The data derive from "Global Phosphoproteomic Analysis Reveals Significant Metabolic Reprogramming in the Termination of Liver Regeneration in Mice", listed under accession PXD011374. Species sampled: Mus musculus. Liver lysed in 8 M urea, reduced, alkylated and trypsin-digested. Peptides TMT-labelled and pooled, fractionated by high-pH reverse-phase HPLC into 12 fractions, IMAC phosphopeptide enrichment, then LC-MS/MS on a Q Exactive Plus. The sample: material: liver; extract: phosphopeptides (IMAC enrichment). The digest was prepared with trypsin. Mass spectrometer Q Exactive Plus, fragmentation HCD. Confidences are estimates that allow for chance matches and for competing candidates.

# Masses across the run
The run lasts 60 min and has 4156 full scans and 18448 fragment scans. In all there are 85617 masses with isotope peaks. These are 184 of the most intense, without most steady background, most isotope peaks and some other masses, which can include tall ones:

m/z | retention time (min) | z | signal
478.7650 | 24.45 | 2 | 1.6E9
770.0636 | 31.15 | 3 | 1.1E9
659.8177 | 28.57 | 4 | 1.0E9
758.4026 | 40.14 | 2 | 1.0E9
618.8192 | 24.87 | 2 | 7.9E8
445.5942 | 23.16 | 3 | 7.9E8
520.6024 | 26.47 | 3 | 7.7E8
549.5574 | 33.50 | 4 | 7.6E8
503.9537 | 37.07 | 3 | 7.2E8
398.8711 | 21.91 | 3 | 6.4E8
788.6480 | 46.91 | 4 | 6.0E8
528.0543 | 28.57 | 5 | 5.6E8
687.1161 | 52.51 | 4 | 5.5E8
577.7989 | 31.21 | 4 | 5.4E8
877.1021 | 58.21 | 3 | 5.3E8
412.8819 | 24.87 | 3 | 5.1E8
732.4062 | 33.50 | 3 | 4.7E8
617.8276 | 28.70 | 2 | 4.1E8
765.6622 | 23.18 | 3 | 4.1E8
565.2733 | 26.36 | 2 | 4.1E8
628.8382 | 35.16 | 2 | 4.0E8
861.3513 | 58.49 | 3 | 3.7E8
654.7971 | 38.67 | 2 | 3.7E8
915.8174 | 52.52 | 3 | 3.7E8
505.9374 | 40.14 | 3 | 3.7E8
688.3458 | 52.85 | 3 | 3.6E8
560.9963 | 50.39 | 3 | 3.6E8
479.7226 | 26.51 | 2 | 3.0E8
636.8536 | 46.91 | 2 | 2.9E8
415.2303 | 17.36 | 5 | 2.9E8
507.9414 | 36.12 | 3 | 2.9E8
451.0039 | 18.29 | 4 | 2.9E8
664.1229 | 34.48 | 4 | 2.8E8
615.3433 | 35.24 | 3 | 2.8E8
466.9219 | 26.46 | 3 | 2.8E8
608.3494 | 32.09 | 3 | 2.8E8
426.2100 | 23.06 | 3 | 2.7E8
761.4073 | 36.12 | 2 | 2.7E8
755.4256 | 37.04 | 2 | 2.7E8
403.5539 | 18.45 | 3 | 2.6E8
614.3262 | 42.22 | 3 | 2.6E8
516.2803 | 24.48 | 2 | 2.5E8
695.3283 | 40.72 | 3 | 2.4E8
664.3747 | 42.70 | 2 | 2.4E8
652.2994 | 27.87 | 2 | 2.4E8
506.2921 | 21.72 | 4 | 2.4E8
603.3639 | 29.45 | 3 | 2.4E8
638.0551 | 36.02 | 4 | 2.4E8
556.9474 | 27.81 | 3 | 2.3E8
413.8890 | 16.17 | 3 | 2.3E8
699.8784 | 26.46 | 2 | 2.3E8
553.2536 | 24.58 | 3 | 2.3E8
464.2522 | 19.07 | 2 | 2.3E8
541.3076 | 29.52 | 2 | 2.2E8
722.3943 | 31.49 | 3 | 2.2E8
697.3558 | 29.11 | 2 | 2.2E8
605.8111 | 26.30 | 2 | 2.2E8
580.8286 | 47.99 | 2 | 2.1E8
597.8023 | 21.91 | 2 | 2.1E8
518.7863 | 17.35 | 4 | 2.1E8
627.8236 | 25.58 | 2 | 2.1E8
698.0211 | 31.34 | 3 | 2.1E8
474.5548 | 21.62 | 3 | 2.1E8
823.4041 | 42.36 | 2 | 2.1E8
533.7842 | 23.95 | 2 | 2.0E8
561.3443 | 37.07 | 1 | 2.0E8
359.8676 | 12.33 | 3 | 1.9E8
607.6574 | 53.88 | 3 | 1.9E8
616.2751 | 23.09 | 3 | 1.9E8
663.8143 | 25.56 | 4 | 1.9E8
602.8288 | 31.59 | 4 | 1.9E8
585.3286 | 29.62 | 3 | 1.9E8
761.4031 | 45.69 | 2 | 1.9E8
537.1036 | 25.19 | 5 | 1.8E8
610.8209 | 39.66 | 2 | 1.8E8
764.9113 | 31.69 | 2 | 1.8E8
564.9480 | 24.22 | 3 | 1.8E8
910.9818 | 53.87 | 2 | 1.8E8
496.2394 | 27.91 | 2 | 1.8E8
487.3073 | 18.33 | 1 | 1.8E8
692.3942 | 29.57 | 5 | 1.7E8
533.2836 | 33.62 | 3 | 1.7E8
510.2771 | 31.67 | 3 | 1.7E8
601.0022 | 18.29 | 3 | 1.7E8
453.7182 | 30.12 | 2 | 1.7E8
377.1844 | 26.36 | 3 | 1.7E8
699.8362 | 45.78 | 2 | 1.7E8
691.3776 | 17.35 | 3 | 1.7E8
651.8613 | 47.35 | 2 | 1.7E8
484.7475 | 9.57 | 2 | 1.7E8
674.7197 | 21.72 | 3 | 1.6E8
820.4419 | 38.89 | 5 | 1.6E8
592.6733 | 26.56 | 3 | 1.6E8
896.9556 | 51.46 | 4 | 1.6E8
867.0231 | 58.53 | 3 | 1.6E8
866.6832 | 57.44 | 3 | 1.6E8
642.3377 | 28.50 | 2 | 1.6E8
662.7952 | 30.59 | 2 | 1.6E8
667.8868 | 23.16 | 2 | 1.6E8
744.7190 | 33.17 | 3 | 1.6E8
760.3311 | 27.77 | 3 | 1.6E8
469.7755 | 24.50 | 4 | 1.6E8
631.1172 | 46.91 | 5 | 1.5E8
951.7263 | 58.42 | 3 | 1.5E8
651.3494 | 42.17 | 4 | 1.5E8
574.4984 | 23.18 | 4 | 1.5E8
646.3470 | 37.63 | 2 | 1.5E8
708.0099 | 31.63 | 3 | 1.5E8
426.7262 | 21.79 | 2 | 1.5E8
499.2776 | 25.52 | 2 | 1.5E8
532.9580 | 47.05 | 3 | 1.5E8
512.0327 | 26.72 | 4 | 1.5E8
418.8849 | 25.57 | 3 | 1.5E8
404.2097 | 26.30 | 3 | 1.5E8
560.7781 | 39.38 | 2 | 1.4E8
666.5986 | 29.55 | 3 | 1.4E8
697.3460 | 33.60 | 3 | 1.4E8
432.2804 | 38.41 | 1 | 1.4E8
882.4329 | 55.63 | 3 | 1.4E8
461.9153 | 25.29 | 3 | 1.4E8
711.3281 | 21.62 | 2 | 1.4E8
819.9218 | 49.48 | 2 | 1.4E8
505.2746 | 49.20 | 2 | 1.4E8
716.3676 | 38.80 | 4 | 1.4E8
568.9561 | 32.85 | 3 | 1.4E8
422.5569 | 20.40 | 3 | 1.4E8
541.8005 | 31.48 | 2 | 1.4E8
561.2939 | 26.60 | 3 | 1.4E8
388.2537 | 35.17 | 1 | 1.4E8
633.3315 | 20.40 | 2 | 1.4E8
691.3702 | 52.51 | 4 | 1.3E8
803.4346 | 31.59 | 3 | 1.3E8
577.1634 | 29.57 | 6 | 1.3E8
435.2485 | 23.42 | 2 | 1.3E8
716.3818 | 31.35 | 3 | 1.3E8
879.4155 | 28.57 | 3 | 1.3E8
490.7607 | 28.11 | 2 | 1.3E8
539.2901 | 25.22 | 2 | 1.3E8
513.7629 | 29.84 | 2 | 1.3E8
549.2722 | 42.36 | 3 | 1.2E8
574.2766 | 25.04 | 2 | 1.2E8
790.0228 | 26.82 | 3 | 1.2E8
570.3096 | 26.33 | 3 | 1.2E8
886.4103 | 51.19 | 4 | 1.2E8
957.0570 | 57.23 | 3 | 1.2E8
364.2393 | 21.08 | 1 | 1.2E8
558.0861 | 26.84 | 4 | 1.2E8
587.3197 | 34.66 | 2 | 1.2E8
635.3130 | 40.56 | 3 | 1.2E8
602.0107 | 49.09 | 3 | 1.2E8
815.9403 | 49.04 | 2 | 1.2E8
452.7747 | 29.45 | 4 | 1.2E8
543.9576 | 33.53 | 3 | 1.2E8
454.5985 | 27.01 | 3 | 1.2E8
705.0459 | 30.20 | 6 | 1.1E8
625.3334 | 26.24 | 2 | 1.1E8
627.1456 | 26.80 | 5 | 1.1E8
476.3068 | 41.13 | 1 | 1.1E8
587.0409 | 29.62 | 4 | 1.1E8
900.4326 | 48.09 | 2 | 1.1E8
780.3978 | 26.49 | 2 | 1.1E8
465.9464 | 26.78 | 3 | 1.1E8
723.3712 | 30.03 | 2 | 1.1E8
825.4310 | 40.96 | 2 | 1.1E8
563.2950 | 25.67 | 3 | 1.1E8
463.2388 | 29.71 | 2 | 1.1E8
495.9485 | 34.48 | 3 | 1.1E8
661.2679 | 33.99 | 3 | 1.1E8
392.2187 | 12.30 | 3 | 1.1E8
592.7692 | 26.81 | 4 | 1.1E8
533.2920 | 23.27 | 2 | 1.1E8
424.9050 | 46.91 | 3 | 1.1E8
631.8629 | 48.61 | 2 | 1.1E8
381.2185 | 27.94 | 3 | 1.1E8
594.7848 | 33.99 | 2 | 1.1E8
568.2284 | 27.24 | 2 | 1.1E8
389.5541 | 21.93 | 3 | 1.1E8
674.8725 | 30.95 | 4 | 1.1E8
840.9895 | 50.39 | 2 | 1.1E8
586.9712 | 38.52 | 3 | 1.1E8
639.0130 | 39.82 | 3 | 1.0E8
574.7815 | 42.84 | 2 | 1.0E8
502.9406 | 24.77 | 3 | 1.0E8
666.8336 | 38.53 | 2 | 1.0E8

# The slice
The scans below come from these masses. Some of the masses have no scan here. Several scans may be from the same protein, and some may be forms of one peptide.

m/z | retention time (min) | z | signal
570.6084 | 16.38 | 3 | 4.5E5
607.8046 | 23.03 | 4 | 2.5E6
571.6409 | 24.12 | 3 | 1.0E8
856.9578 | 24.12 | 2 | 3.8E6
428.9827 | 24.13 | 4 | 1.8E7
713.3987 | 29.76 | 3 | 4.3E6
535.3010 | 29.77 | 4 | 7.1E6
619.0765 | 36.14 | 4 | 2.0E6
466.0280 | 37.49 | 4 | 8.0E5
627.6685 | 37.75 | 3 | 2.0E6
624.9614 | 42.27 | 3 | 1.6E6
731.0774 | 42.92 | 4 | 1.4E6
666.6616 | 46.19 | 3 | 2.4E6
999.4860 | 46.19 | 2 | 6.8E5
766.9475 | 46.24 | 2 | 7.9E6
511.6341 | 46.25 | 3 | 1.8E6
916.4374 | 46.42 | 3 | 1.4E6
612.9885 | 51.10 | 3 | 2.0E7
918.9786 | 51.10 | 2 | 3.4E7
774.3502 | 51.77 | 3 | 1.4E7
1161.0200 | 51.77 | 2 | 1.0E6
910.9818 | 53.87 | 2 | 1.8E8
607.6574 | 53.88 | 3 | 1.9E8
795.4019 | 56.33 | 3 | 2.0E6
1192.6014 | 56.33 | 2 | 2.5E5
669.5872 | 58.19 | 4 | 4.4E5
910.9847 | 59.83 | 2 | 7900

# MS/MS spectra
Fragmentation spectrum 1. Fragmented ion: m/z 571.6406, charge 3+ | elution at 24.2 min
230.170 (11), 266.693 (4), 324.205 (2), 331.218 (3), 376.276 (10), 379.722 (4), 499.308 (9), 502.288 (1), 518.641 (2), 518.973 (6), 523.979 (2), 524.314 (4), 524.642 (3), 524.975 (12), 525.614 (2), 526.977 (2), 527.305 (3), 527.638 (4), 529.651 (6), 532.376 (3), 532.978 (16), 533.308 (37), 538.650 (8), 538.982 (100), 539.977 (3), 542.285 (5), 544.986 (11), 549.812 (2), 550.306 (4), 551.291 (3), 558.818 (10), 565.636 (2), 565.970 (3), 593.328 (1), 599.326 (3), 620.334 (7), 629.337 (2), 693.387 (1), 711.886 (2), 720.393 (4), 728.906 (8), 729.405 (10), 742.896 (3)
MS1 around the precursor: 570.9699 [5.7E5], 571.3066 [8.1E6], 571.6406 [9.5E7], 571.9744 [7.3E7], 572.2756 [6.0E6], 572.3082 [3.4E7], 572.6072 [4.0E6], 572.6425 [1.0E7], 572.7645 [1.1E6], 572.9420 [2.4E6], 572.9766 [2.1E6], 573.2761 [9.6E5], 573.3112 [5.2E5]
ID: (tmt)-TVS(ph)PSREDRK(tmt) (probable); alternatively (tmt)-TVSPS(ph)REDRK(tmt) (unlikely)
Peak annotations, taking the likeliest candidate:
376.276,y1
532.376,y2
266.693,y2^2+
324.205,y3^2+
558.818,y7^2+
331.218,b1
379.722,y4-18^2+
549.812,y7-18^2+
550.306,y7-17^2+
593.328,y8-98^2+
499.308,b3-98
542.285,b8-98^2+
620.334,b9-98^2+
538.982,precursor-98^3+
565.636,precursor-18^3+
565.970,precursor-17^3+
230.170,tag ion

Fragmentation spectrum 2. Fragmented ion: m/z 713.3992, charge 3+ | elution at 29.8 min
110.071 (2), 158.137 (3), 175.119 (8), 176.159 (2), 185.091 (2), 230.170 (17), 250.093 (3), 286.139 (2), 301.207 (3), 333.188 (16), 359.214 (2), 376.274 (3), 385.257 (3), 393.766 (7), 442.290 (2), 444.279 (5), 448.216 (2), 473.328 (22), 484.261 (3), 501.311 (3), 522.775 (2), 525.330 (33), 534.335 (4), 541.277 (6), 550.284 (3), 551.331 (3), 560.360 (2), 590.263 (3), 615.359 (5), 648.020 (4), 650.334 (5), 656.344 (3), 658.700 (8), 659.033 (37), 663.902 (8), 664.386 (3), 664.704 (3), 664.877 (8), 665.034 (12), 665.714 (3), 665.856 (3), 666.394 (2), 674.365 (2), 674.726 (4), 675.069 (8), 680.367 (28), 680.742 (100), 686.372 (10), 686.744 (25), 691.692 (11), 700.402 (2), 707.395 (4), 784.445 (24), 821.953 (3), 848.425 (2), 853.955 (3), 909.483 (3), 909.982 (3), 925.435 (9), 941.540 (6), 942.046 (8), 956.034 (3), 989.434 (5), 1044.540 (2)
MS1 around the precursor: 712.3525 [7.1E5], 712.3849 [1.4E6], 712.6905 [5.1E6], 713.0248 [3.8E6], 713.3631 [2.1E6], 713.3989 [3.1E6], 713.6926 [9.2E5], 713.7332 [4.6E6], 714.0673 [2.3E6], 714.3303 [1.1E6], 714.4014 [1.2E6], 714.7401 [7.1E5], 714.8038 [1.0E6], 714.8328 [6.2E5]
ID: (tmt)-EEK(tmt)RPTEAVS(ph)PK(tmt) (confident)
Peak annotations:
376.274,y1
473.328,y2
359.214,b1
501.311,b4^2+
664.877,b7^2+
700.402,b8^2+
784.445,b10-98^2+
680.742,precursor-98^3+
707.395,precursor-18^3+
230.170,tag ion

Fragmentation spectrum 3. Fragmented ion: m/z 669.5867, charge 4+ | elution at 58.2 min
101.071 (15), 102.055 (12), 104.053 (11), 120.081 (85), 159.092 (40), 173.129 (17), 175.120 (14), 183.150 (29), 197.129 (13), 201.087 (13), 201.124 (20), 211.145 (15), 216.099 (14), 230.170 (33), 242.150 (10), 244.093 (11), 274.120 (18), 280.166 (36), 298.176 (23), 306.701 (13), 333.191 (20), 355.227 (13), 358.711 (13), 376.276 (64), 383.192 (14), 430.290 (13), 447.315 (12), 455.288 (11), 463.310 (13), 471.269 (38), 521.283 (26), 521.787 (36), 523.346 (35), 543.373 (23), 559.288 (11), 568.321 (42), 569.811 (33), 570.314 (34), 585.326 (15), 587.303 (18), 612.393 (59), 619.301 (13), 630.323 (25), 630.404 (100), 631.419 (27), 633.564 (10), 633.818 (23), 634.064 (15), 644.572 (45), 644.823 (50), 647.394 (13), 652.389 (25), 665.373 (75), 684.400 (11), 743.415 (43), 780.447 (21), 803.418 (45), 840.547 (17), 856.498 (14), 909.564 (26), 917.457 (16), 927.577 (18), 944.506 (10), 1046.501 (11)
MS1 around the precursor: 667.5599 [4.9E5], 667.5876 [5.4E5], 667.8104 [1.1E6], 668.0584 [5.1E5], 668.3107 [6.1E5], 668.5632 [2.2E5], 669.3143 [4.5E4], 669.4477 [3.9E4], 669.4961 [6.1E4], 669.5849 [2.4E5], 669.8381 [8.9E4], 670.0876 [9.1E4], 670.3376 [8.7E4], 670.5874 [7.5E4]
ID: (tmt)-LSLSPISLAESWENSS(ph)PPPQAR (possible); alternatively (tmt)-LSLSPISLAESWENS(ph)SPPPQAR (unlikely); alternatively (tmt)-LSLSPISLAES(ph)WENSSPPPQAR (unlikely)
Peak annotations, taking the likeliest candidate:
175.120,y1
471.269,y4
568.321,y5
665.373,y6
333.191,y6^2+
430.290,b2
543.373,b3
630.404,b4
840.547,b6
927.577,b7
612.393,b4-18
909.564,b7-18
280.166,internal LSP-18
298.176,internal LSP
101.071,imm. Q
102.055,imm. E
159.092,imm. W
230.170,tag ion

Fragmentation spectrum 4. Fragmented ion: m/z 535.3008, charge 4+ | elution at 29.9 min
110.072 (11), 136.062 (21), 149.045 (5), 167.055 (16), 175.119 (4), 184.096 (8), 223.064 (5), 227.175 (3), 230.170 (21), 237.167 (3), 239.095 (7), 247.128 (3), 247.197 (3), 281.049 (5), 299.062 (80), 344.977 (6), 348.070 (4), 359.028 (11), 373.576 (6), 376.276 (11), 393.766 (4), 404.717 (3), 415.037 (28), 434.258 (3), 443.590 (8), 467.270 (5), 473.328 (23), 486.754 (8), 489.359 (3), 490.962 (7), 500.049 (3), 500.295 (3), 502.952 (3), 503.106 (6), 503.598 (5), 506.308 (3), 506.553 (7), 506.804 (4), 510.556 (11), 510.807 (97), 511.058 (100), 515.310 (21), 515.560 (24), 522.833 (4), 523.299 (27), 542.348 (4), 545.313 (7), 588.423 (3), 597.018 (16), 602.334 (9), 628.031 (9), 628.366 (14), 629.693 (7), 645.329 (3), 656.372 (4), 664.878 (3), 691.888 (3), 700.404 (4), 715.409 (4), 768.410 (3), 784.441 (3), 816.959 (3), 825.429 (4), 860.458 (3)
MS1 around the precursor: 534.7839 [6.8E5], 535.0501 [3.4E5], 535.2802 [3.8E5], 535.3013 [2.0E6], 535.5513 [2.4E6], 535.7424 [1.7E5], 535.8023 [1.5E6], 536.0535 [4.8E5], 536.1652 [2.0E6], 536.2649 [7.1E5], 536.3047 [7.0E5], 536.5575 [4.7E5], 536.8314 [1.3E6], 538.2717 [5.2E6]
The same neutral mass as scan 2, in a different charge state and at about the same time. Recurring here: that scan's b7^2+, b8^2+, y1 and y2.
ID: (tmt)-EEK(tmt)RPTEAVS(ph)PK(tmt) (probable)
Peak annotations:
376.276,y1
473.328,y2
237.167,y2^2+
664.878,b7^2+
443.590,b7^3+
700.404,b8^2+
467.270,b8^3+
500.295,b9^3+
542.348,y3-98
816.959,y10-18^2+
656.372,b7-17^2+
691.888,b8-17^2+
784.441,b10-98^2+
510.807,precursor-98^4+
230.170,tag ion
511.058,precursor-98^4+ M+1

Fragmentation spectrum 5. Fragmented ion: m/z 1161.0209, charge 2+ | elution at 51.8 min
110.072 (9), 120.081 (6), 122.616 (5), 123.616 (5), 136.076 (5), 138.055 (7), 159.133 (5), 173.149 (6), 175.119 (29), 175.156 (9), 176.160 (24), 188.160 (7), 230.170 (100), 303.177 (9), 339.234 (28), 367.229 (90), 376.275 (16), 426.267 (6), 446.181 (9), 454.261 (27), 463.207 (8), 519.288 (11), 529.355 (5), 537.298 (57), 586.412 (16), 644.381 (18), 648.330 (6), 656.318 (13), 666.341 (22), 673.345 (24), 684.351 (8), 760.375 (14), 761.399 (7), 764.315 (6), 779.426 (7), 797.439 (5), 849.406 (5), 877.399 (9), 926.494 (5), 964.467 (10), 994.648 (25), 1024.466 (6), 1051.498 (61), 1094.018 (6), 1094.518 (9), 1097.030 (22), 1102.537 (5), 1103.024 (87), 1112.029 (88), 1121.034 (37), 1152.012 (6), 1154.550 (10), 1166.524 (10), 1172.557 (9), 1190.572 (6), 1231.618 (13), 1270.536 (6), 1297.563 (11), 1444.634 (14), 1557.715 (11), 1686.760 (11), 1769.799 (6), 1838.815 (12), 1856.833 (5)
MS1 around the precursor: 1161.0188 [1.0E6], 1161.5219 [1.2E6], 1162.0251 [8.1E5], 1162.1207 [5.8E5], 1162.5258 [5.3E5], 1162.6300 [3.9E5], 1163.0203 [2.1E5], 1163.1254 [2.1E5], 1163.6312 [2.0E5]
ID: (tmt)-HST(ph)ELFMDSGFSPLC(cam)QR (confident)
Peak annotations:
175.119,y1
303.177,y2
463.207,y3
673.345,y5
760.375,y6
964.467,y8
1051.498,y9
1166.524,y10
1297.563,y11
1444.634,y12
1557.715,y13
1686.760,y14
367.229,b1
454.261,b2
764.315,b4
877.399,b5
1024.466,b6
1270.536,b8
446.181,y3-17
656.318,y5-17
1769.799,y15-98
1856.833,y16-98
537.298,b3-98
666.341,b4-98
779.426,b5-98
926.494,b6-98
1172.557,b8-98
339.234,a1
426.267,a2
849.406,a5
1112.029,precursor-98^2+
1152.012,precursor-18^2+
110.072,imm. H
120.081,imm. F
230.170,tag ion

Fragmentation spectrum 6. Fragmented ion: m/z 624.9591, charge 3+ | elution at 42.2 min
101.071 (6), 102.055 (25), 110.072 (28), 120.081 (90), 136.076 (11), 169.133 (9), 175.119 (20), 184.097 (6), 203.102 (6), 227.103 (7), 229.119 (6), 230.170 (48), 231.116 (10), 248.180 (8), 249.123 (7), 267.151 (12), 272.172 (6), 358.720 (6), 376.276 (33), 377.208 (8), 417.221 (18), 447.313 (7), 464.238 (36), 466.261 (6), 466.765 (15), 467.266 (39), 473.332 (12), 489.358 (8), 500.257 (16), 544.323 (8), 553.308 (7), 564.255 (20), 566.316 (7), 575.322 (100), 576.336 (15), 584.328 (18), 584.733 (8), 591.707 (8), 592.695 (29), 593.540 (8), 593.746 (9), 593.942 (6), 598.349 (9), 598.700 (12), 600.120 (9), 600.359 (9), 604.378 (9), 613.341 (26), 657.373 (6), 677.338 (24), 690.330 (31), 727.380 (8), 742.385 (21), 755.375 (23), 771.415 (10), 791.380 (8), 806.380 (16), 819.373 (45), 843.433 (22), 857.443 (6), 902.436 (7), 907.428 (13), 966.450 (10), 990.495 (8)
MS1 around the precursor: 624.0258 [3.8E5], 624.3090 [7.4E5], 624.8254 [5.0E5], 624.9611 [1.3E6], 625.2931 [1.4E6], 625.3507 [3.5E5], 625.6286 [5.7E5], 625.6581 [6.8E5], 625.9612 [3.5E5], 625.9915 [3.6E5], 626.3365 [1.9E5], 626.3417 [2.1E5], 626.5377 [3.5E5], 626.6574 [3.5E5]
ID: (tmt)-M(ox)SPEEFTEIM(ox)NQR (confident)
Peak annotations:
175.119,y1
417.221,y3
564.255,y4
677.338,y5
806.380,y6
907.428,y7
377.208,b1
464.238,b2
690.330,b4
819.373,b5
966.450,b6
500.257,y4-64
613.341,y5-64
742.385,y6-64
843.433,y7-64
990.495,y8-64
755.375,b5-64
791.380,a5
101.071,imm. Q
102.055,imm. E
120.081,imm. F
230.170,tag ion

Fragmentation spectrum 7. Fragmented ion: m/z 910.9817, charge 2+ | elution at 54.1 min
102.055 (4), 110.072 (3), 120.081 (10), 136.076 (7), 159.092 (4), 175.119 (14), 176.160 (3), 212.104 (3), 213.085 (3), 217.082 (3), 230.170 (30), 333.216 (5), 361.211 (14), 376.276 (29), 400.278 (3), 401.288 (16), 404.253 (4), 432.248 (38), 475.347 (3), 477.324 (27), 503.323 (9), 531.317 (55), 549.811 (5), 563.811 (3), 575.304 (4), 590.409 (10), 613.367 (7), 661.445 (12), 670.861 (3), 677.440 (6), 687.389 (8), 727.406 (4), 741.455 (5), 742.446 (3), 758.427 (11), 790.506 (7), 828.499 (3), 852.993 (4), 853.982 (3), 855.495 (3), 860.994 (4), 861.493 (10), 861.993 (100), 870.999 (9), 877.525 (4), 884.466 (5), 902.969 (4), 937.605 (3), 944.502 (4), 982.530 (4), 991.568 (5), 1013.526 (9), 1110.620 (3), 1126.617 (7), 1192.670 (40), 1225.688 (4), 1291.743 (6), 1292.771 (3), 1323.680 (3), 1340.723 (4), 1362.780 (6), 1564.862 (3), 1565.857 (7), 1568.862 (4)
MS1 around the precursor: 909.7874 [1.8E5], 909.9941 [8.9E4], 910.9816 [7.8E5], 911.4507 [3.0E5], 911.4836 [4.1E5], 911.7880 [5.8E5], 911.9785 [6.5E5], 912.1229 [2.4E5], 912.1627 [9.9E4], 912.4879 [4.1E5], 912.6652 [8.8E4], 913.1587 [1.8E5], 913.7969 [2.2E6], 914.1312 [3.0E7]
ID: (tmt)-MAVPISVS(ph)NPDLLR (likely); alternatively (tmt)-MAVPIS(ph)VSNPDLLR (unlikely)
Peak annotations, taking the likeliest candidate:
175.119,y1
401.288,y3
613.367,y5
727.406,y6
361.211,b1
432.248,b2
531.317,b3
741.455,b5
982.530,y9-98
1192.670,y11-98
1291.743,y12-98
1362.780,y13-98
1110.620,b9-98
333.216,a1
404.253,a2
503.323,a3
861.993,precursor-98^2+
212.104,internal NP
213.085,internal PD
230.170,tag ion

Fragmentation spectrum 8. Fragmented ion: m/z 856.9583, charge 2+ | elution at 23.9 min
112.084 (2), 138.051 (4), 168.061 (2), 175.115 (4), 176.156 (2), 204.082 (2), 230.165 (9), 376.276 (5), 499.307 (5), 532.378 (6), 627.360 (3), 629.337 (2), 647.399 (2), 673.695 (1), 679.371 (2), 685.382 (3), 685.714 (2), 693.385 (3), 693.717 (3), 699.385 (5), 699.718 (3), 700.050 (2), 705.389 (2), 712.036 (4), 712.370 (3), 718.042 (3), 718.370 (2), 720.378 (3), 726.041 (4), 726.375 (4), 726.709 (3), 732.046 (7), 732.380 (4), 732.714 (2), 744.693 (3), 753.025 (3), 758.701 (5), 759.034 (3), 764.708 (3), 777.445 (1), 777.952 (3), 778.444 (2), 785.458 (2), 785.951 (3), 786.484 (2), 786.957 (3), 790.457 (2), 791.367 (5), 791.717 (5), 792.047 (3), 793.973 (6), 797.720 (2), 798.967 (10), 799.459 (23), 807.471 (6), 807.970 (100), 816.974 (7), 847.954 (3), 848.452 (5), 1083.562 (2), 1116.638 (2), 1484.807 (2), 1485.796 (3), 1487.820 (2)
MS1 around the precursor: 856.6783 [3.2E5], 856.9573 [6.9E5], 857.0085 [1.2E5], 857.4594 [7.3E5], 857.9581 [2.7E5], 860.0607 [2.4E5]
ID: (tmt)-TVS(ph)PSREDRK(tmt) (likely); alternatively (tmt)-T(ph)VSPSREDRK(tmt) (unlikely)
Peak annotations, taking the likeliest candidate:
376.276,y1
532.378,y2
647.399,y3
1116.638,y7
499.307,b3-98
1083.562,b8-98
807.970,precursor-98^2+
847.954,precursor-18^2+
848.452,precursor-17^2+

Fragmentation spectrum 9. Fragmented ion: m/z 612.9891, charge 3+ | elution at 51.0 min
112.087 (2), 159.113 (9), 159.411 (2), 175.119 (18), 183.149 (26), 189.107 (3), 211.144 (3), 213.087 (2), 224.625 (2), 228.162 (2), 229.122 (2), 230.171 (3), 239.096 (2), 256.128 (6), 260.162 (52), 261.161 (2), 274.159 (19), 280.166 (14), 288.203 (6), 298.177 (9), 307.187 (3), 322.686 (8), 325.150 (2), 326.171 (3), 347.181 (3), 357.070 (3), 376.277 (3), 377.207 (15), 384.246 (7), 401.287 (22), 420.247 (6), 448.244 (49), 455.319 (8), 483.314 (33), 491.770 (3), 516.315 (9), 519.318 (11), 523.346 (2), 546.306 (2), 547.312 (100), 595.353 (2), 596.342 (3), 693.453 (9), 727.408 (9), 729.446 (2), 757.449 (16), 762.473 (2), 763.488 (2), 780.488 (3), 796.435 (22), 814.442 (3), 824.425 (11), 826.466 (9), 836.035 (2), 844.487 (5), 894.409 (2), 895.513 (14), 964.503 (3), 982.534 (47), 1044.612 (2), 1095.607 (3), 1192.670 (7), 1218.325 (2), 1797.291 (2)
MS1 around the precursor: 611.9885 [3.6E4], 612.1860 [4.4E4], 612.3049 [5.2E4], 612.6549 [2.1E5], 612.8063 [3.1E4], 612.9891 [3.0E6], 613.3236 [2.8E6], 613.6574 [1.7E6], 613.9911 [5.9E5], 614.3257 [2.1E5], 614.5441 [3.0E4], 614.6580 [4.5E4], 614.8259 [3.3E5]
ID: (tmt)-M(ox)AVPISVS(ph)NPDLLR (confident)
Peak annotations:
175.119,y1
288.203,y2
401.287,y3
516.315,y4
307.187,y5^2+
727.408,y6
894.409,y7
377.207,b1
448.244,b2
547.312,b3
757.449,b5
844.487,b6
595.353,y5-18
596.342,y5-17
796.435,y7-98
982.534,y9-98
491.770,y9-98^2+
1095.607,y10-98
1192.670,y11-98
384.246,b2-64
483.314,b3-64
693.453,b5-64
780.488,b6-64
826.466,b6-18
420.247,a2
519.318,a3
183.149,internal PI-28
211.144,internal PI
213.087,internal PD
280.166,internal PIS-18
298.177,internal PIS
326.171,internal PDL
112.087,imm. R-17
230.171,tag ion

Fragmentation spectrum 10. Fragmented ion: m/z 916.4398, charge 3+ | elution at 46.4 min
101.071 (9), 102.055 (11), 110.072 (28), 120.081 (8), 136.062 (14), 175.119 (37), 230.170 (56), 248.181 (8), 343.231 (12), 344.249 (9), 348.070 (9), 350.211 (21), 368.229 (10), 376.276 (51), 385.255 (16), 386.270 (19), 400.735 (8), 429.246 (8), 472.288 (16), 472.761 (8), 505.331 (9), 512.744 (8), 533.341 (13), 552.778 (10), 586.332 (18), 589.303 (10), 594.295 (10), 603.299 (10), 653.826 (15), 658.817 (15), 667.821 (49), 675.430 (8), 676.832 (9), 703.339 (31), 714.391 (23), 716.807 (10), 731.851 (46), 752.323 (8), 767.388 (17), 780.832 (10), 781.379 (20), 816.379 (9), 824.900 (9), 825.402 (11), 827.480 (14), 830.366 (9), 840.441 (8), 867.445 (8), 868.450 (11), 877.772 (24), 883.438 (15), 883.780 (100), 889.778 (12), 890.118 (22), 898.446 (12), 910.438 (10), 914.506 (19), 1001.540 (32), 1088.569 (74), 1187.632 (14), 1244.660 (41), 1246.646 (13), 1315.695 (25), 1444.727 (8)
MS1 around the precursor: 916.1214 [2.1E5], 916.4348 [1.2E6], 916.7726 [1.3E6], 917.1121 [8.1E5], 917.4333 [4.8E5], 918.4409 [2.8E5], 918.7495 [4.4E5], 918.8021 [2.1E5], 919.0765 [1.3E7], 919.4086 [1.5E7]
ID: (tmt)-RFPS(ph)TGSC(cam)TEAGVSSSLQNSPIR (probable)
Peak annotations:
175.119,y1
385.255,y3
472.288,y4
586.332,y5
714.391,y6
827.480,y7
914.506,y8
1001.540,y9
1088.569,y10
1187.632,y11
1244.660,y12
1315.695,y13
1444.727,y14
386.270,b1
533.341,b2
898.446,b5
716.807,b10^2+
752.323,b11^2+
780.832,b12^2+
830.366,b13^2+
368.229,y3-17
350.211,b4-98^2+
400.735,b5-98^2+
429.246,b6-98^2+
472.761,b7-98^2+
512.744,b7-18^2+
552.778,b8-98^2+
603.299,b9-98^2+
667.821,b10-98^2+
703.339,b11-98^2+
731.851,b12-98^2+
781.379,b13-98^2+
824.900,b14-98^2+
883.780,precursor-98^3+
910.438,precursor-18^3+
101.071,imm. Q
102.055,imm. E
120.081,imm. F
230.170,tag ion
825.402,b14-98^2+ M+1

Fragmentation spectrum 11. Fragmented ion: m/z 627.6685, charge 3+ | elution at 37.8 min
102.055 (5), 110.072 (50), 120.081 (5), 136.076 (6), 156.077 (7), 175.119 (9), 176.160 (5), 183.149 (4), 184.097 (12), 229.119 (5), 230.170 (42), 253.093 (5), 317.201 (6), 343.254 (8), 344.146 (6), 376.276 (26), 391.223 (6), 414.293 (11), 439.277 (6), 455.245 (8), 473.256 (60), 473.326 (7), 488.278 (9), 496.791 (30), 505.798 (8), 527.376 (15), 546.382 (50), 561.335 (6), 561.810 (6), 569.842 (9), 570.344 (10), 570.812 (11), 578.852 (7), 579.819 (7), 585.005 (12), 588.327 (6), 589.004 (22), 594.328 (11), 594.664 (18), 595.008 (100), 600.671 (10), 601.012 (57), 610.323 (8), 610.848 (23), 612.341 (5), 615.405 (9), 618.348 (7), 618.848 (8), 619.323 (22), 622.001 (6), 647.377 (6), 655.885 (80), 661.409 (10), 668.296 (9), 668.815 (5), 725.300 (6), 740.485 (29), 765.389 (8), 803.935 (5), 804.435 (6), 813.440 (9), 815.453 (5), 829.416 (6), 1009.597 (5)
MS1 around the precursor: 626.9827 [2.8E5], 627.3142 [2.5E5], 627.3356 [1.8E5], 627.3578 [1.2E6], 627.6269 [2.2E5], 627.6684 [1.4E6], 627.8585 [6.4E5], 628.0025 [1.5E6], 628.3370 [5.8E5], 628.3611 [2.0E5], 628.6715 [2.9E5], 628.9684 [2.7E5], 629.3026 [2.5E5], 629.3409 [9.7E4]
ID: (tmt)-SSS(ph)PGPIERN(deam)GLK(tmt) (likely)
Peak annotations:
376.276,y1
546.382,y3
661.409,y4
578.852,y8^2+
655.885,y10^2+
317.201,b1
668.296,b4
725.300,b5
569.842,y8-18^2+
570.344,y8-17^2+
647.377,y10-17^2+
473.256,b3-98
561.810,b9-98^2+
619.323,b10-98^2+
595.008,precursor-98^3+
622.001,precursor-17^3+
102.055,imm. E
230.170,tag ion

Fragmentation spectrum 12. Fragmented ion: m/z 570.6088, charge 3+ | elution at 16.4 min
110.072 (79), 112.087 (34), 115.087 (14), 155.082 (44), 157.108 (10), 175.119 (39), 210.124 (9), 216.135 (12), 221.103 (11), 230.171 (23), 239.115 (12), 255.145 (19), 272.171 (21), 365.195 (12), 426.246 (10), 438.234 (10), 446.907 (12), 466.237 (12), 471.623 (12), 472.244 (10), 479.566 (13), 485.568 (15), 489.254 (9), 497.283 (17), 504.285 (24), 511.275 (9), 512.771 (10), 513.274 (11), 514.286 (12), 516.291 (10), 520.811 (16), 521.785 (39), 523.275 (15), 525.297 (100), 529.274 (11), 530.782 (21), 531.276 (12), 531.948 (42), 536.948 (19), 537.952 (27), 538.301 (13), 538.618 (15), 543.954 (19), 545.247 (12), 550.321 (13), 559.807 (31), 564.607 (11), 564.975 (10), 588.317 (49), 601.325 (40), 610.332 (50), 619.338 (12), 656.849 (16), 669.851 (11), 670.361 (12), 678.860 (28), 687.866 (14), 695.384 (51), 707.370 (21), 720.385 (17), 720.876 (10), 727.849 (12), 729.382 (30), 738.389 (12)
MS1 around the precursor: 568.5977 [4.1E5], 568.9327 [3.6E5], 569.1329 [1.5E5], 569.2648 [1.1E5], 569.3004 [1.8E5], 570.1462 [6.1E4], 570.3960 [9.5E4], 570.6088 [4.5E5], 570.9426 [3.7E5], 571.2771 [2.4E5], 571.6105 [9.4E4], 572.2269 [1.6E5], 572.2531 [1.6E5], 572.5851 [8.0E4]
ID: (tmt)-WS(ph)PEATQPVETR (probable); alternatively (tmt)-WSPEAT(ph)QPVETR (unlikely)
Peak annotations, taking the likeliest candidate:
175.119,y1
601.325,y5
729.382,y6
365.195,y6^2+
157.108,y1-18
112.087,imm. R-17

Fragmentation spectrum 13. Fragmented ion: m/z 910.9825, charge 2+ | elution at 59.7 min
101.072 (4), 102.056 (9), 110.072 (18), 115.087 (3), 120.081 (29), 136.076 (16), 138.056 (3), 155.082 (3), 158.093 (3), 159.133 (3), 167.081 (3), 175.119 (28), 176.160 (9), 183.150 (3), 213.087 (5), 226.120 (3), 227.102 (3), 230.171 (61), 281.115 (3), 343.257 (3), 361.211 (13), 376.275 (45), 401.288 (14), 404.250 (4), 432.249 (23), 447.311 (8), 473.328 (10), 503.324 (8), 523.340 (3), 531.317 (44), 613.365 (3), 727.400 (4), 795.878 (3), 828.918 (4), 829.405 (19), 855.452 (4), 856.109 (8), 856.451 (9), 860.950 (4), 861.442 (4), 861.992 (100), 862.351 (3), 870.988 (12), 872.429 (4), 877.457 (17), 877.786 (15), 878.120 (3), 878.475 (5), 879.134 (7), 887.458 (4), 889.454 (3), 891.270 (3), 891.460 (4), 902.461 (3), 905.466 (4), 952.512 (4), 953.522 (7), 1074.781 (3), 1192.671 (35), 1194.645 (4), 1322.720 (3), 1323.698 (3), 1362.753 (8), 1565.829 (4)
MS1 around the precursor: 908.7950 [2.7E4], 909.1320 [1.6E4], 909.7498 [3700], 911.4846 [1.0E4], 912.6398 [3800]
Relative to scan 9, the neutral mass is about 16.00 Da lighter. The peaks in common include scan 9's y1 and y3. Moved by the same mass: scan 9's b1 to 361.211, b2 to 432.249, b3 to 531.317.
ID: (tmt)-MAVPIS(ph)VSNPDLLR (likely); alternatively (tmt)-MAVPISVS(ph)NPDLLR (unlikely)
Peak annotations, taking the likeliest candidate:
175.119,y1
401.288,y3
613.365,y5
361.211,b1
432.249,b2
531.317,b3
158.093,y1-17
1192.671,y11-98
404.250,a2
503.324,a3
861.992,precursor-98^2+
902.461,precursor-17^2+
213.087,internal PD
230.171,tag ion

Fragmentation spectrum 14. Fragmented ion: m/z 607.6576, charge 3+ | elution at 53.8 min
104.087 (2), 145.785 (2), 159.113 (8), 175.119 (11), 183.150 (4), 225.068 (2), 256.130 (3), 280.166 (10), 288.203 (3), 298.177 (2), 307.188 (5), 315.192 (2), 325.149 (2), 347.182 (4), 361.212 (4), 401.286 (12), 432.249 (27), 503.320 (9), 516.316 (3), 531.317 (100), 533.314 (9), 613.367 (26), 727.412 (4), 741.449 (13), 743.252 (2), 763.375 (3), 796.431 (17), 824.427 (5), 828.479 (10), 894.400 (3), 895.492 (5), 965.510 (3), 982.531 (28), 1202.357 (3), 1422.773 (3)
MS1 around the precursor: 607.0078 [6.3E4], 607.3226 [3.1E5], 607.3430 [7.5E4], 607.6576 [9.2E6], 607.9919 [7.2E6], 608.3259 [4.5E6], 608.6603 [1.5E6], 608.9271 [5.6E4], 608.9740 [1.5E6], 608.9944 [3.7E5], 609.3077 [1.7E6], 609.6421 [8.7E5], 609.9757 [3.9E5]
Compared with scan 9, the neutral mass is about 15.99 Da lighter. Shared peaks include scan 9's y1, y2, y3, y4, y5^2+, y6 and y7. Moved by the same mass: that scan's b1 to 361.212, b2 to 432.249, b3 to 531.317, b5 to 741.449, b6 to 828.479.
ID: (tmt)-MAVPISVS(ph)NPDLLR (confident)
Peak annotations:
175.119,y1
288.203,y2
401.286,y3
516.316,y4
613.367,y5
307.188,y5^2+
727.412,y6
894.400,y7
361.212,b1
432.249,b2
531.317,b3
741.449,b5
828.479,b6
796.431,y7-98
895.492,y8-98
982.531,y9-98
503.320,a3
280.166,internal PIS-18
298.177,internal PIS

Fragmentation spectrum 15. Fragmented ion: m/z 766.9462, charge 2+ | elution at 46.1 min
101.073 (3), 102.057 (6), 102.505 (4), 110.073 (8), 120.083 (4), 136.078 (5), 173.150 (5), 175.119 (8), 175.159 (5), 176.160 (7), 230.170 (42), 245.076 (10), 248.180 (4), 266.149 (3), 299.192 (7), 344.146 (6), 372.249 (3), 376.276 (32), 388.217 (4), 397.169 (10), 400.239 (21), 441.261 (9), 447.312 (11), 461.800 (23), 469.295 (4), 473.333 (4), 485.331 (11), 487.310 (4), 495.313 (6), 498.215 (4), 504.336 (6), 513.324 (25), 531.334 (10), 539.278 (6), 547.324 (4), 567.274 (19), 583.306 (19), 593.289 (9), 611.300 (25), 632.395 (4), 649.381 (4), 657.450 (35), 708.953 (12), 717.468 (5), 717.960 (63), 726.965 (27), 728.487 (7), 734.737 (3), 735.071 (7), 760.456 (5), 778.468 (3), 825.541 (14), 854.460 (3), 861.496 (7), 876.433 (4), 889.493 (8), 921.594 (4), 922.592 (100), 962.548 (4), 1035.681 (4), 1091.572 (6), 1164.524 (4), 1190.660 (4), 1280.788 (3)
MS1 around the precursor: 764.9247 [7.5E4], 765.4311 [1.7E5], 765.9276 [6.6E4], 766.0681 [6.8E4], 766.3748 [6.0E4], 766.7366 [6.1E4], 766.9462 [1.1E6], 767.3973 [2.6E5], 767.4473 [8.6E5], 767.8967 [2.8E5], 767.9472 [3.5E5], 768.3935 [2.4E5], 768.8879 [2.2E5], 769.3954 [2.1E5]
ID: (tmt)-S(ph)TIPPAPLAK(tmt) (confident)
Peak annotations:
376.276,y1
447.312,y2
657.450,y4
728.487,y5
825.541,y6
922.592,y7
461.800,y7^2+
1035.681,y8
397.169,b1
498.215,b2
611.300,b3
400.239,b2-98
513.324,b3-98
593.289,b3-18
778.468,b6-98
583.306,a3
717.960,precursor-98^2+
266.149,internal PPA
547.324,internal PPAPLA
230.170,tag ion

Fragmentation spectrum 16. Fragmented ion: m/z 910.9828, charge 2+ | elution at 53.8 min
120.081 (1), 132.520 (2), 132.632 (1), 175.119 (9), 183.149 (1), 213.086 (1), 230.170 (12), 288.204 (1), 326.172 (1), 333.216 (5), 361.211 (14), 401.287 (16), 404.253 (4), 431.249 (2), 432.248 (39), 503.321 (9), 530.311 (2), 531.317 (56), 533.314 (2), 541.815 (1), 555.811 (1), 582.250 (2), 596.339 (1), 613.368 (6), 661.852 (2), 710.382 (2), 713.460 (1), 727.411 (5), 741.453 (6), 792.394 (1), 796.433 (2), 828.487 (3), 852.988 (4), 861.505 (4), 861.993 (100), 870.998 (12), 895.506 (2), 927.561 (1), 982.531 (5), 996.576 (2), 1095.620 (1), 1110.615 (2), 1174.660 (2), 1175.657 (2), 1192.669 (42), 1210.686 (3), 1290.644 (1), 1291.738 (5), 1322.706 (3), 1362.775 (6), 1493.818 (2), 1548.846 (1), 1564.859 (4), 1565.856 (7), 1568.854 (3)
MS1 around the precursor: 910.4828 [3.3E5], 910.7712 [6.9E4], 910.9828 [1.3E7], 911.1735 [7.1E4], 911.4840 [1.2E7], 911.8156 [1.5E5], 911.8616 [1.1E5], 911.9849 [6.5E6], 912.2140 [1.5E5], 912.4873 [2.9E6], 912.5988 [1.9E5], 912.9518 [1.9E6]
The same neutral mass as scan 14, at another charge and at about the same time. Shared peaks include that scan's b3, b5, b6, y1, y2, y3, y5 and y6.
ID: (tmt)-MAVPISVS(ph)NPDLLR (confident)
Peak annotations:
175.119,y1
288.204,y2
401.287,y3
613.368,y5
727.411,y6
1290.644,y11
361.211,b1
432.248,b2
531.317,b3
741.453,b5
828.487,b6
927.561,b7
596.339,y5-17
710.382,y6-17
796.433,y7-98
895.506,y8-98
982.531,y9-98
1095.620,y10-98
1192.669,y11-98
1291.738,y12-98
1362.775,y13-98
996.576,b8-98
1110.615,b9-98
1322.706,b11-98
333.216,a1
404.253,a2
503.321,a3
713.460,a5
861.993,precursor-98^2+
213.086,internal PD
326.172,internal PDL
230.170,tag ion

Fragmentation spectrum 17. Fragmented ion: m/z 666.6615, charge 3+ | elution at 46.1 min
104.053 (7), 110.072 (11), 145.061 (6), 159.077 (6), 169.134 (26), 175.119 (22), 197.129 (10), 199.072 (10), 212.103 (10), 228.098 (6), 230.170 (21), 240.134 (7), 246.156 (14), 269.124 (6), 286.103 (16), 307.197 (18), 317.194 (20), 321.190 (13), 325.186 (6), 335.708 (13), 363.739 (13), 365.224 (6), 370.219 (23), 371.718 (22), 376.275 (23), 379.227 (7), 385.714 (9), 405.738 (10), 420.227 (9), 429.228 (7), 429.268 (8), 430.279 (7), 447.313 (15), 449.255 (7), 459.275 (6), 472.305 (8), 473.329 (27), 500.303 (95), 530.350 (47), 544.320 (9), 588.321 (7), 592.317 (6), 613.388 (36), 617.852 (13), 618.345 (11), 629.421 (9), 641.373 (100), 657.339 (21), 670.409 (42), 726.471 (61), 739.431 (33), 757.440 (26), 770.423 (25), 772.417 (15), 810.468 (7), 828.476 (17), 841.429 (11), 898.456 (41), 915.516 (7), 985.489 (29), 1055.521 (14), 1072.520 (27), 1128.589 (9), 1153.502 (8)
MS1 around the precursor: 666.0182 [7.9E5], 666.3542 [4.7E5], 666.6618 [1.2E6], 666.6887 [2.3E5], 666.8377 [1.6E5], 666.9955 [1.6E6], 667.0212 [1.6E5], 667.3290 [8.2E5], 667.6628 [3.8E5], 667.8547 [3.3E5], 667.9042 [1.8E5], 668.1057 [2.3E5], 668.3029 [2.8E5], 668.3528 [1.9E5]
ID: (tmt)-AAGALGSASSGS(ph)MPNLAAR (confident)
Peak annotations:
175.119,y1
246.156,y2
317.194,y3
430.279,y4
544.320,y5
641.373,y6
321.190,y6^2+
772.417,y7
429.268,b3
500.303,b4
613.388,b5
670.409,b6
757.440,b7
828.476,b8
915.516,b9
841.429,y8-98
898.456,y9-98
985.489,y10-98
1072.520,y11-98
739.431,b7-18
810.468,b8-18
1128.589,b12-98
472.305,a4
145.061,internal GS
159.077,internal SA
212.103,internal PN
325.186,internal PNL
104.053,imm. M
230.170,tag ion

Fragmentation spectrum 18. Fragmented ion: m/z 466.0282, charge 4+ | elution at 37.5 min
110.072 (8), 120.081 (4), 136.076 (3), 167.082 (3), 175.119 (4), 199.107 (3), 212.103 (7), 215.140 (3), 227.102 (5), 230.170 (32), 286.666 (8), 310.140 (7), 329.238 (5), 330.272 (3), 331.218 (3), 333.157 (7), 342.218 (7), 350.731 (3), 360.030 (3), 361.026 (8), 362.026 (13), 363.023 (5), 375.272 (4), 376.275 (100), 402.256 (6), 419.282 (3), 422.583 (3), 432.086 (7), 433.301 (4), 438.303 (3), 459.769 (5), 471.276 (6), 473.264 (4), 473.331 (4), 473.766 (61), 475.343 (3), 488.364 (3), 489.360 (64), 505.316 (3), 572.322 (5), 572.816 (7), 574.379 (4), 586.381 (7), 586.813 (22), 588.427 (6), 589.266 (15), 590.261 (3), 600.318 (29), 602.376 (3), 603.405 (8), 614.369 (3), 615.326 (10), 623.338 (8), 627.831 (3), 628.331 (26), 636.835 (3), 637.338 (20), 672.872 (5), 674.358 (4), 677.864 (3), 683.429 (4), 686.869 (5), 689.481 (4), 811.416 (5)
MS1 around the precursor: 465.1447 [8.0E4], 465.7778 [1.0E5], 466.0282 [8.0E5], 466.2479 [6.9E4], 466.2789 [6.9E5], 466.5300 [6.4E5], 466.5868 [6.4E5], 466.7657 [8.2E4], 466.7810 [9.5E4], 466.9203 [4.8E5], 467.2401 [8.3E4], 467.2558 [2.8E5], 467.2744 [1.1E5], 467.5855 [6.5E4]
ID: (tmt)-EDDK(tmt)PETVIK(tmt) (confident)
Peak annotations:
376.275,y1
489.360,y2
588.427,y3
689.481,y4
589.266,b3
473.766,b4^2+
586.813,b6^2+
637.338,b7^2+
686.869,b8^2+
628.331,b7-18^2+
677.864,b8-18^2+
331.218,a1
199.107,internal PE-28
227.102,internal PE
230.170,tag ion

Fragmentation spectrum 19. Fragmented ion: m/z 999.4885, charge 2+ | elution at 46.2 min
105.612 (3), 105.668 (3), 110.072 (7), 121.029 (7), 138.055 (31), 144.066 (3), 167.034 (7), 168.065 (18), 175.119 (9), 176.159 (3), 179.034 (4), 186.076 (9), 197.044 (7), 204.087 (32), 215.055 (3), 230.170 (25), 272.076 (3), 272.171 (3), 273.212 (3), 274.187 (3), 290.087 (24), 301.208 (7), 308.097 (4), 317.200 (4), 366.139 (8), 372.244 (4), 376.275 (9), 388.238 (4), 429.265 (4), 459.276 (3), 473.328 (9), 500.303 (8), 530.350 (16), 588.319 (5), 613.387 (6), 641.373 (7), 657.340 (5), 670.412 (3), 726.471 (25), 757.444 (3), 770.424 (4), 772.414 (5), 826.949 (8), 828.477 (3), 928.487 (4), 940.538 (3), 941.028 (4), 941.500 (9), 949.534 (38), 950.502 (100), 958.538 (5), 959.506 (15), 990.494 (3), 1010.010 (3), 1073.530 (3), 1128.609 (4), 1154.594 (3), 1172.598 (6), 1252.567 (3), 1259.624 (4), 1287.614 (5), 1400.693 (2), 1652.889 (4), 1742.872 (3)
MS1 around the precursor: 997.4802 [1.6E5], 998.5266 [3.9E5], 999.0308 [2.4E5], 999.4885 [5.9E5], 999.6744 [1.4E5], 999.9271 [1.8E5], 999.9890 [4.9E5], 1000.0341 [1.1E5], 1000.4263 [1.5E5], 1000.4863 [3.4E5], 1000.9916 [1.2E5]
ID: (tmt)-AAGALGSAS(ph)SGSMPNLAAR (unlikely); alternatively (tmt)-AAGALGSASS(ph)GSMPNLAAR (unlikely); alternatively (tmt)-AAGALGSASSGS(ph)MPNLAAR (unlikely)
Peak annotations, taking the likeliest candidate:
175.119,y1
641.373,y6
772.414,y7
301.208,b1
372.244,b2
429.265,b3
500.303,b4
613.387,b5
670.412,b6
757.444,b7
828.477,b8
1287.614,y14-98
1400.693,y15-98
1259.624,b13-98
273.212,a1
950.502,precursor-98^2+
230.170,tag ion

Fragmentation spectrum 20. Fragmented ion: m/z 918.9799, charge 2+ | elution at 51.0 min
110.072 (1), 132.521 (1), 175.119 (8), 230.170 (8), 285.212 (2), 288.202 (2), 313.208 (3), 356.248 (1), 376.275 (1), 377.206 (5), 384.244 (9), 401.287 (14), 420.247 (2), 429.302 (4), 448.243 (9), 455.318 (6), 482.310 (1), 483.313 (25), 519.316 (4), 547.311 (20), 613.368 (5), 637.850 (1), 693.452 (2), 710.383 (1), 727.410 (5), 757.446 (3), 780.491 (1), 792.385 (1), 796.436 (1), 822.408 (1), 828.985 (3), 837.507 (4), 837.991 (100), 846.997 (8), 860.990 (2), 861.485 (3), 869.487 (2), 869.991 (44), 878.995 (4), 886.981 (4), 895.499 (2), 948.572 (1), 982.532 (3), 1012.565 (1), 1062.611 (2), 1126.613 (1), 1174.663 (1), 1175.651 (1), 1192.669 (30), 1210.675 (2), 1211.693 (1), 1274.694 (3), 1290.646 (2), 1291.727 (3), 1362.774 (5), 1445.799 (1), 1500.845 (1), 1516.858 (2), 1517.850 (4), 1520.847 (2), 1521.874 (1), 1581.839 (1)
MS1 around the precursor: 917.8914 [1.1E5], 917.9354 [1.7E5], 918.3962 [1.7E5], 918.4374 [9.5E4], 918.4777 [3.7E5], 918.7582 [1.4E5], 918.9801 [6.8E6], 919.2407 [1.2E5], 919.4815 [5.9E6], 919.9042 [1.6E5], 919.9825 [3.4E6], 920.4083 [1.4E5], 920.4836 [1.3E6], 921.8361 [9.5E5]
Same neutral mass as scan 9, in a different charge state and at about the same time. The peaks in common include that scan's b1, b2, b3, b5, y1, y2, y3 and y6.
ID: (tmt)-M(ox)AVPISVS(ph)NPDLLR (probable)
Peak annotations:
175.119,y1
288.202,y2
401.287,y3
613.368,y5
727.410,y6
1290.646,y11
377.206,b1
448.243,b2
547.311,b3
757.446,b5
710.383,y6-17
796.436,y7-98
895.499,y8-98
982.532,y9-98
1192.669,y11-98
1291.727,y12-98
1362.774,y13-98
384.244,b2-64
483.313,b3-64
693.452,b5-64
1012.565,b8-98
1126.613,b9-98
420.247,a2
519.316,a3
869.991,precursor-98^2+
886.981,precursor-64^2+
230.170,tag ion

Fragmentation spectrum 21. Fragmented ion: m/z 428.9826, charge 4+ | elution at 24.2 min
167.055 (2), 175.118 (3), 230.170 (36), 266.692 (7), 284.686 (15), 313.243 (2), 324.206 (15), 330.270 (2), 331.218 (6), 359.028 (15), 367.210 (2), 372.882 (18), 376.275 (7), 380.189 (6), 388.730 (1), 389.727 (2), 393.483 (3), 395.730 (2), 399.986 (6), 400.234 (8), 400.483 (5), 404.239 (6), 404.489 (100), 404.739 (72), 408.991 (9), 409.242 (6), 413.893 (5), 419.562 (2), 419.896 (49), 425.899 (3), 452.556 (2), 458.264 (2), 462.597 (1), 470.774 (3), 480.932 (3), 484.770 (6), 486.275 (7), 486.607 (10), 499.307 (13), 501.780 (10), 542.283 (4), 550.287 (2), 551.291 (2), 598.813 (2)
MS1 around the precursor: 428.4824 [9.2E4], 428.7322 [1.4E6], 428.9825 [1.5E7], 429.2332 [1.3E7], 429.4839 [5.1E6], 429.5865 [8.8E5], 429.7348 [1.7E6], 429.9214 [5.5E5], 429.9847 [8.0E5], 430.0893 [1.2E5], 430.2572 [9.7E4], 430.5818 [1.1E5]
The same neutral mass as scan 1, at another charge and at about the same time. Recurring here: that scan's b1, y1, y2^2+ and y3^2+.
ID: (tmt)-TVS(ph)PSREDRK(tmt) (probable)
Peak annotations:
376.275,y1
266.692,y2^2+
324.206,y3^2+
388.730,y4^2+
372.882,y7^3+
331.218,b1
458.264,y5-17^2+
501.780,y6-17^2+
499.307,b3-98
484.770,b7-98^2+
542.283,b8-98^2+
404.489,precursor-98^4+
230.170,tag ion
404.739,precursor-98^4+ M+1

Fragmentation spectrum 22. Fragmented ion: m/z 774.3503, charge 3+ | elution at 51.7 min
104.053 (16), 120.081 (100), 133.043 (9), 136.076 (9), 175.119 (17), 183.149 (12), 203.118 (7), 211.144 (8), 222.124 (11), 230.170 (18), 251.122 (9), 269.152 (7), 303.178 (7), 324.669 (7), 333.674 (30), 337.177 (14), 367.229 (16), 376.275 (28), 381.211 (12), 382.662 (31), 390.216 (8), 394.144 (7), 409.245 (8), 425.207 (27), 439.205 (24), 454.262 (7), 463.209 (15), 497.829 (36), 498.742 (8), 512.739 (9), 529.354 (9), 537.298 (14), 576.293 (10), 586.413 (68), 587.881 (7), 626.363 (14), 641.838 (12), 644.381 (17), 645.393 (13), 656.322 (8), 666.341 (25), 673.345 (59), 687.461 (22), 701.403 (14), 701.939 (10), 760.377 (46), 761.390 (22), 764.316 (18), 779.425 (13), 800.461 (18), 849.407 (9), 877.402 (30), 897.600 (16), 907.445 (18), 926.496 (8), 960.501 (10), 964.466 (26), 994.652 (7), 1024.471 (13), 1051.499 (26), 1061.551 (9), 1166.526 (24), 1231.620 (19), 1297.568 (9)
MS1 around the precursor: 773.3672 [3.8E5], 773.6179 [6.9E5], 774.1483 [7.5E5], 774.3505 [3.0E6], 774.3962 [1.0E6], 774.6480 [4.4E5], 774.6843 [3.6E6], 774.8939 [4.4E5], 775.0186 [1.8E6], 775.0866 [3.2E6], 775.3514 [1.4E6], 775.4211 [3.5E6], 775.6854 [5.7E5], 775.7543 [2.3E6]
The same neutral mass as scan 5, in a different charge state and at about the same time. Recurring here: that scan's y2, y3, y5, y6, y8, y9, y10 and y11.
ID: (tmt)-HST(ph)ELFMDSGFSPLC(cam)QR (likely); alternatively (tmt)-HS(ph)TELFMDSGFSPLC(cam)QR (unlikely)
Peak annotations, taking the likeliest candidate:
175.119,y1
303.178,y2
463.209,y3
576.293,y4
673.345,y5
337.177,y5^2+
760.377,y6
907.445,y7
964.466,y8
1051.499,y9
1166.526,y10
1297.568,y11
367.229,b1
454.262,b2
764.316,b4
382.662,b4^2+
877.402,b5
439.205,b5^2+
1024.471,b6
512.739,b6^2+
656.322,y5-17
537.298,b3-98
269.152,b3-98^2+
666.341,b4-98
333.674,b4-98^2+
779.425,b5-98
390.216,b5-98^2+
926.496,b6-98
849.407,a5
183.149,internal PL-28
211.144,internal PL
394.144,internal FMD
104.053,imm. M
120.081,imm. F
133.043,imm. C(cam)
230.170,tag ion

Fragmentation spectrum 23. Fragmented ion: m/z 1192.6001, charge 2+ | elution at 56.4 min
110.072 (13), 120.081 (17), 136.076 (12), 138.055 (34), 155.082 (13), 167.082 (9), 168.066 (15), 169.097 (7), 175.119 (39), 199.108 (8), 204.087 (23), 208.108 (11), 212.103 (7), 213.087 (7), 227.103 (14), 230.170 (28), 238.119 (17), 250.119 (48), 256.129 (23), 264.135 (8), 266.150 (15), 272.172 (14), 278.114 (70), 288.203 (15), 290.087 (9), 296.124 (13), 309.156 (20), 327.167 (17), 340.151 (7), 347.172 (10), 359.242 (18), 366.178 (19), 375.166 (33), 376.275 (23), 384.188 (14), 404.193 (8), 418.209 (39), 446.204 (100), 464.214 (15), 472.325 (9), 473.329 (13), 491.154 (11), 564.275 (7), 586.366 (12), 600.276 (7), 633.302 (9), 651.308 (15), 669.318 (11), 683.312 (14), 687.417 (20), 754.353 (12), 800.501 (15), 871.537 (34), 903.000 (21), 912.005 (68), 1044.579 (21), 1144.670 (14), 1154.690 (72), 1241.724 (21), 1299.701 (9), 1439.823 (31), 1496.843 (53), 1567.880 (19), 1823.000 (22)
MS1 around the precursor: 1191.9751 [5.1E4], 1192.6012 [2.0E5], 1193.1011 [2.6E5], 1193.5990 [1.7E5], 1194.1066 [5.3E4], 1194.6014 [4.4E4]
ID: (ac)-SS(ph)PPAPGTAGPTSPSVALTNLALR (probable); alternatively (ac)-S(ph)SPPAPGTAGPTSPSVALTNLALR (unlikely)
Peak annotations, taking the likeliest candidate:
175.119,y1
288.203,y2
359.242,y3
472.325,y4
586.366,y5
687.417,y6
800.501,y7
871.537,y8
1154.690,y11
1241.724,y12
1439.823,y14
1496.843,y15
1567.880,y16
1823.000,y19
912.005,y19^2+
1044.579,y22^2+
491.154,b4
903.000,y19-18^2+
296.124,b3-98
464.214,b5-98
238.119,internal PGT-18
256.129,internal PGT
266.150,internal PPA
327.167,internal APGT
384.188,internal PGTAG

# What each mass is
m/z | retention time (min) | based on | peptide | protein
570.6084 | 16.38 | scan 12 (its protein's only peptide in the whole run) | (tmt)-WS(ph)PEATQPVETR (site uncertain) | Insl3 (rests on one peptide)
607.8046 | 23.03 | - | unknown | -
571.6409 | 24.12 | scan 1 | (tmt)-TVS(ph)PSREDRK(tmt) (site uncertain) | Acacb
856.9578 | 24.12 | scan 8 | (tmt)-TVS(ph)PSREDRK(tmt) (site uncertain) | Acacb
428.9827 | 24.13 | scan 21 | (tmt)-TVS(ph)PSREDRK(tmt) | Acacb
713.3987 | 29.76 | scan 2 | (tmt)-EEK(tmt)RPTEAVS(ph)PK(tmt) | Srsf11
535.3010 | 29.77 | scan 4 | (tmt)-EEK(tmt)RPTEAVS(ph)PK(tmt) | Srsf11
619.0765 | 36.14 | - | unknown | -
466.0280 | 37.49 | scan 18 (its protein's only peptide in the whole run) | (tmt)-EDDK(tmt)PETVIK(tmt) | Ak3 (rests on one peptide)
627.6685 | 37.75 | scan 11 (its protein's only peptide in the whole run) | (tmt)-SSS(ph)PGPIERN(deam)GLK(tmt) (uncertain) | Predicted gene 7694 (J3QNH8), if the peptide is right (rests on one peptide)
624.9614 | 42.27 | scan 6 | (tmt)-M(ox)SPEEFTEIM(ox)NQR | Hmgcs2
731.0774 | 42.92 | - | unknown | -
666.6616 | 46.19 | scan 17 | (tmt)-AAGALGSASSGS(ph)MPNLAAR | Frmd4a
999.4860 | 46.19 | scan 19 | (tmt)-AAGALGSAS(ph)SGSMPNLAAR (site uncertain) | Frmd4a
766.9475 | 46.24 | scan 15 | (tmt)-S(ph)TIPPAPLAK(tmt) | Hmgcs2
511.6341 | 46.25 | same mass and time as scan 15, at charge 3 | (tmt)-S(ph)TIPPAPLAK(tmt) | Hmgcs2
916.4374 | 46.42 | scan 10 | (tmt)-RFPS(ph)TGSC(cam)TEAGVSSSLQNSPIR | Frmd4a
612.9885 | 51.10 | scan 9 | (tmt)-M(ox)AVPISVS(ph)NPDLLR | Acacb
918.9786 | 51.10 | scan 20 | (tmt)-M(ox)AVPISVS(ph)NPDLLR | Acacb
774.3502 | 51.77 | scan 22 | (tmt)-HST(ph)ELFMDSGFSPLC(cam)QR (site uncertain) | Acacb
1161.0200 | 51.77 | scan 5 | (tmt)-HST(ph)ELFMDSGFSPLC(cam)QR | Acacb
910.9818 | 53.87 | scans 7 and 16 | (tmt)-MAVPISVS(ph)NPDLLR | Acacb
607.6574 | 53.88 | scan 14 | (tmt)-MAVPISVS(ph)NPDLLR | Acacb
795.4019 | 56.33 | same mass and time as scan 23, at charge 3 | (ac)-SS(ph)PPAPGTAGPTSPSVALTNLALR (site uncertain) | Srsf11
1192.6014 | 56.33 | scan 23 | (ac)-SS(ph)PPAPGTAGPTSPSVALTNLALR (site uncertain) | Srsf11
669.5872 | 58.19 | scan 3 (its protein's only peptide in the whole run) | (tmt)-LSLSPISLAESWENSS(ph)PPPQAR (site uncertain) | Predicted gene 7694 (J3QNH8) (rests on one peptide)
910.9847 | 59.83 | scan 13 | (tmt)-MAVPIS(ph)VSNPDLLR (site uncertain) | Acacb

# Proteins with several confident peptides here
- Scans 1, 5, 7, 8, 9, 13, 14, 16, 20, 21 and 22: 3 peptides of Acetyl-CoA carboxylase 2 (Acacb, E9Q4Z2). These scans cover residues 134-143 and 1325-1355 of its 2448 residues.
- Scans 2, 4 and 23: 2 peptides of Serine and arginine-rich splicing factor 11 (Srsf11, E9Q6E5). These scans cover residues 2-25 and 468-479 of its 511 residues.
- Scans 6 and 15: 2 peptides of Hydroxymethylglutaryl-CoA synthase, mitochondrial (Hmgcs2, P54869). These scans cover residues 37-46 and 455-467 of its 508 residues.
- Scans 10, 17 and 19: 2 peptides of FERM domain-containing protein 4A (Frmd4a, Q8BIE6). These scans cover residues 623-645 and 774-792 of its 1020 residues.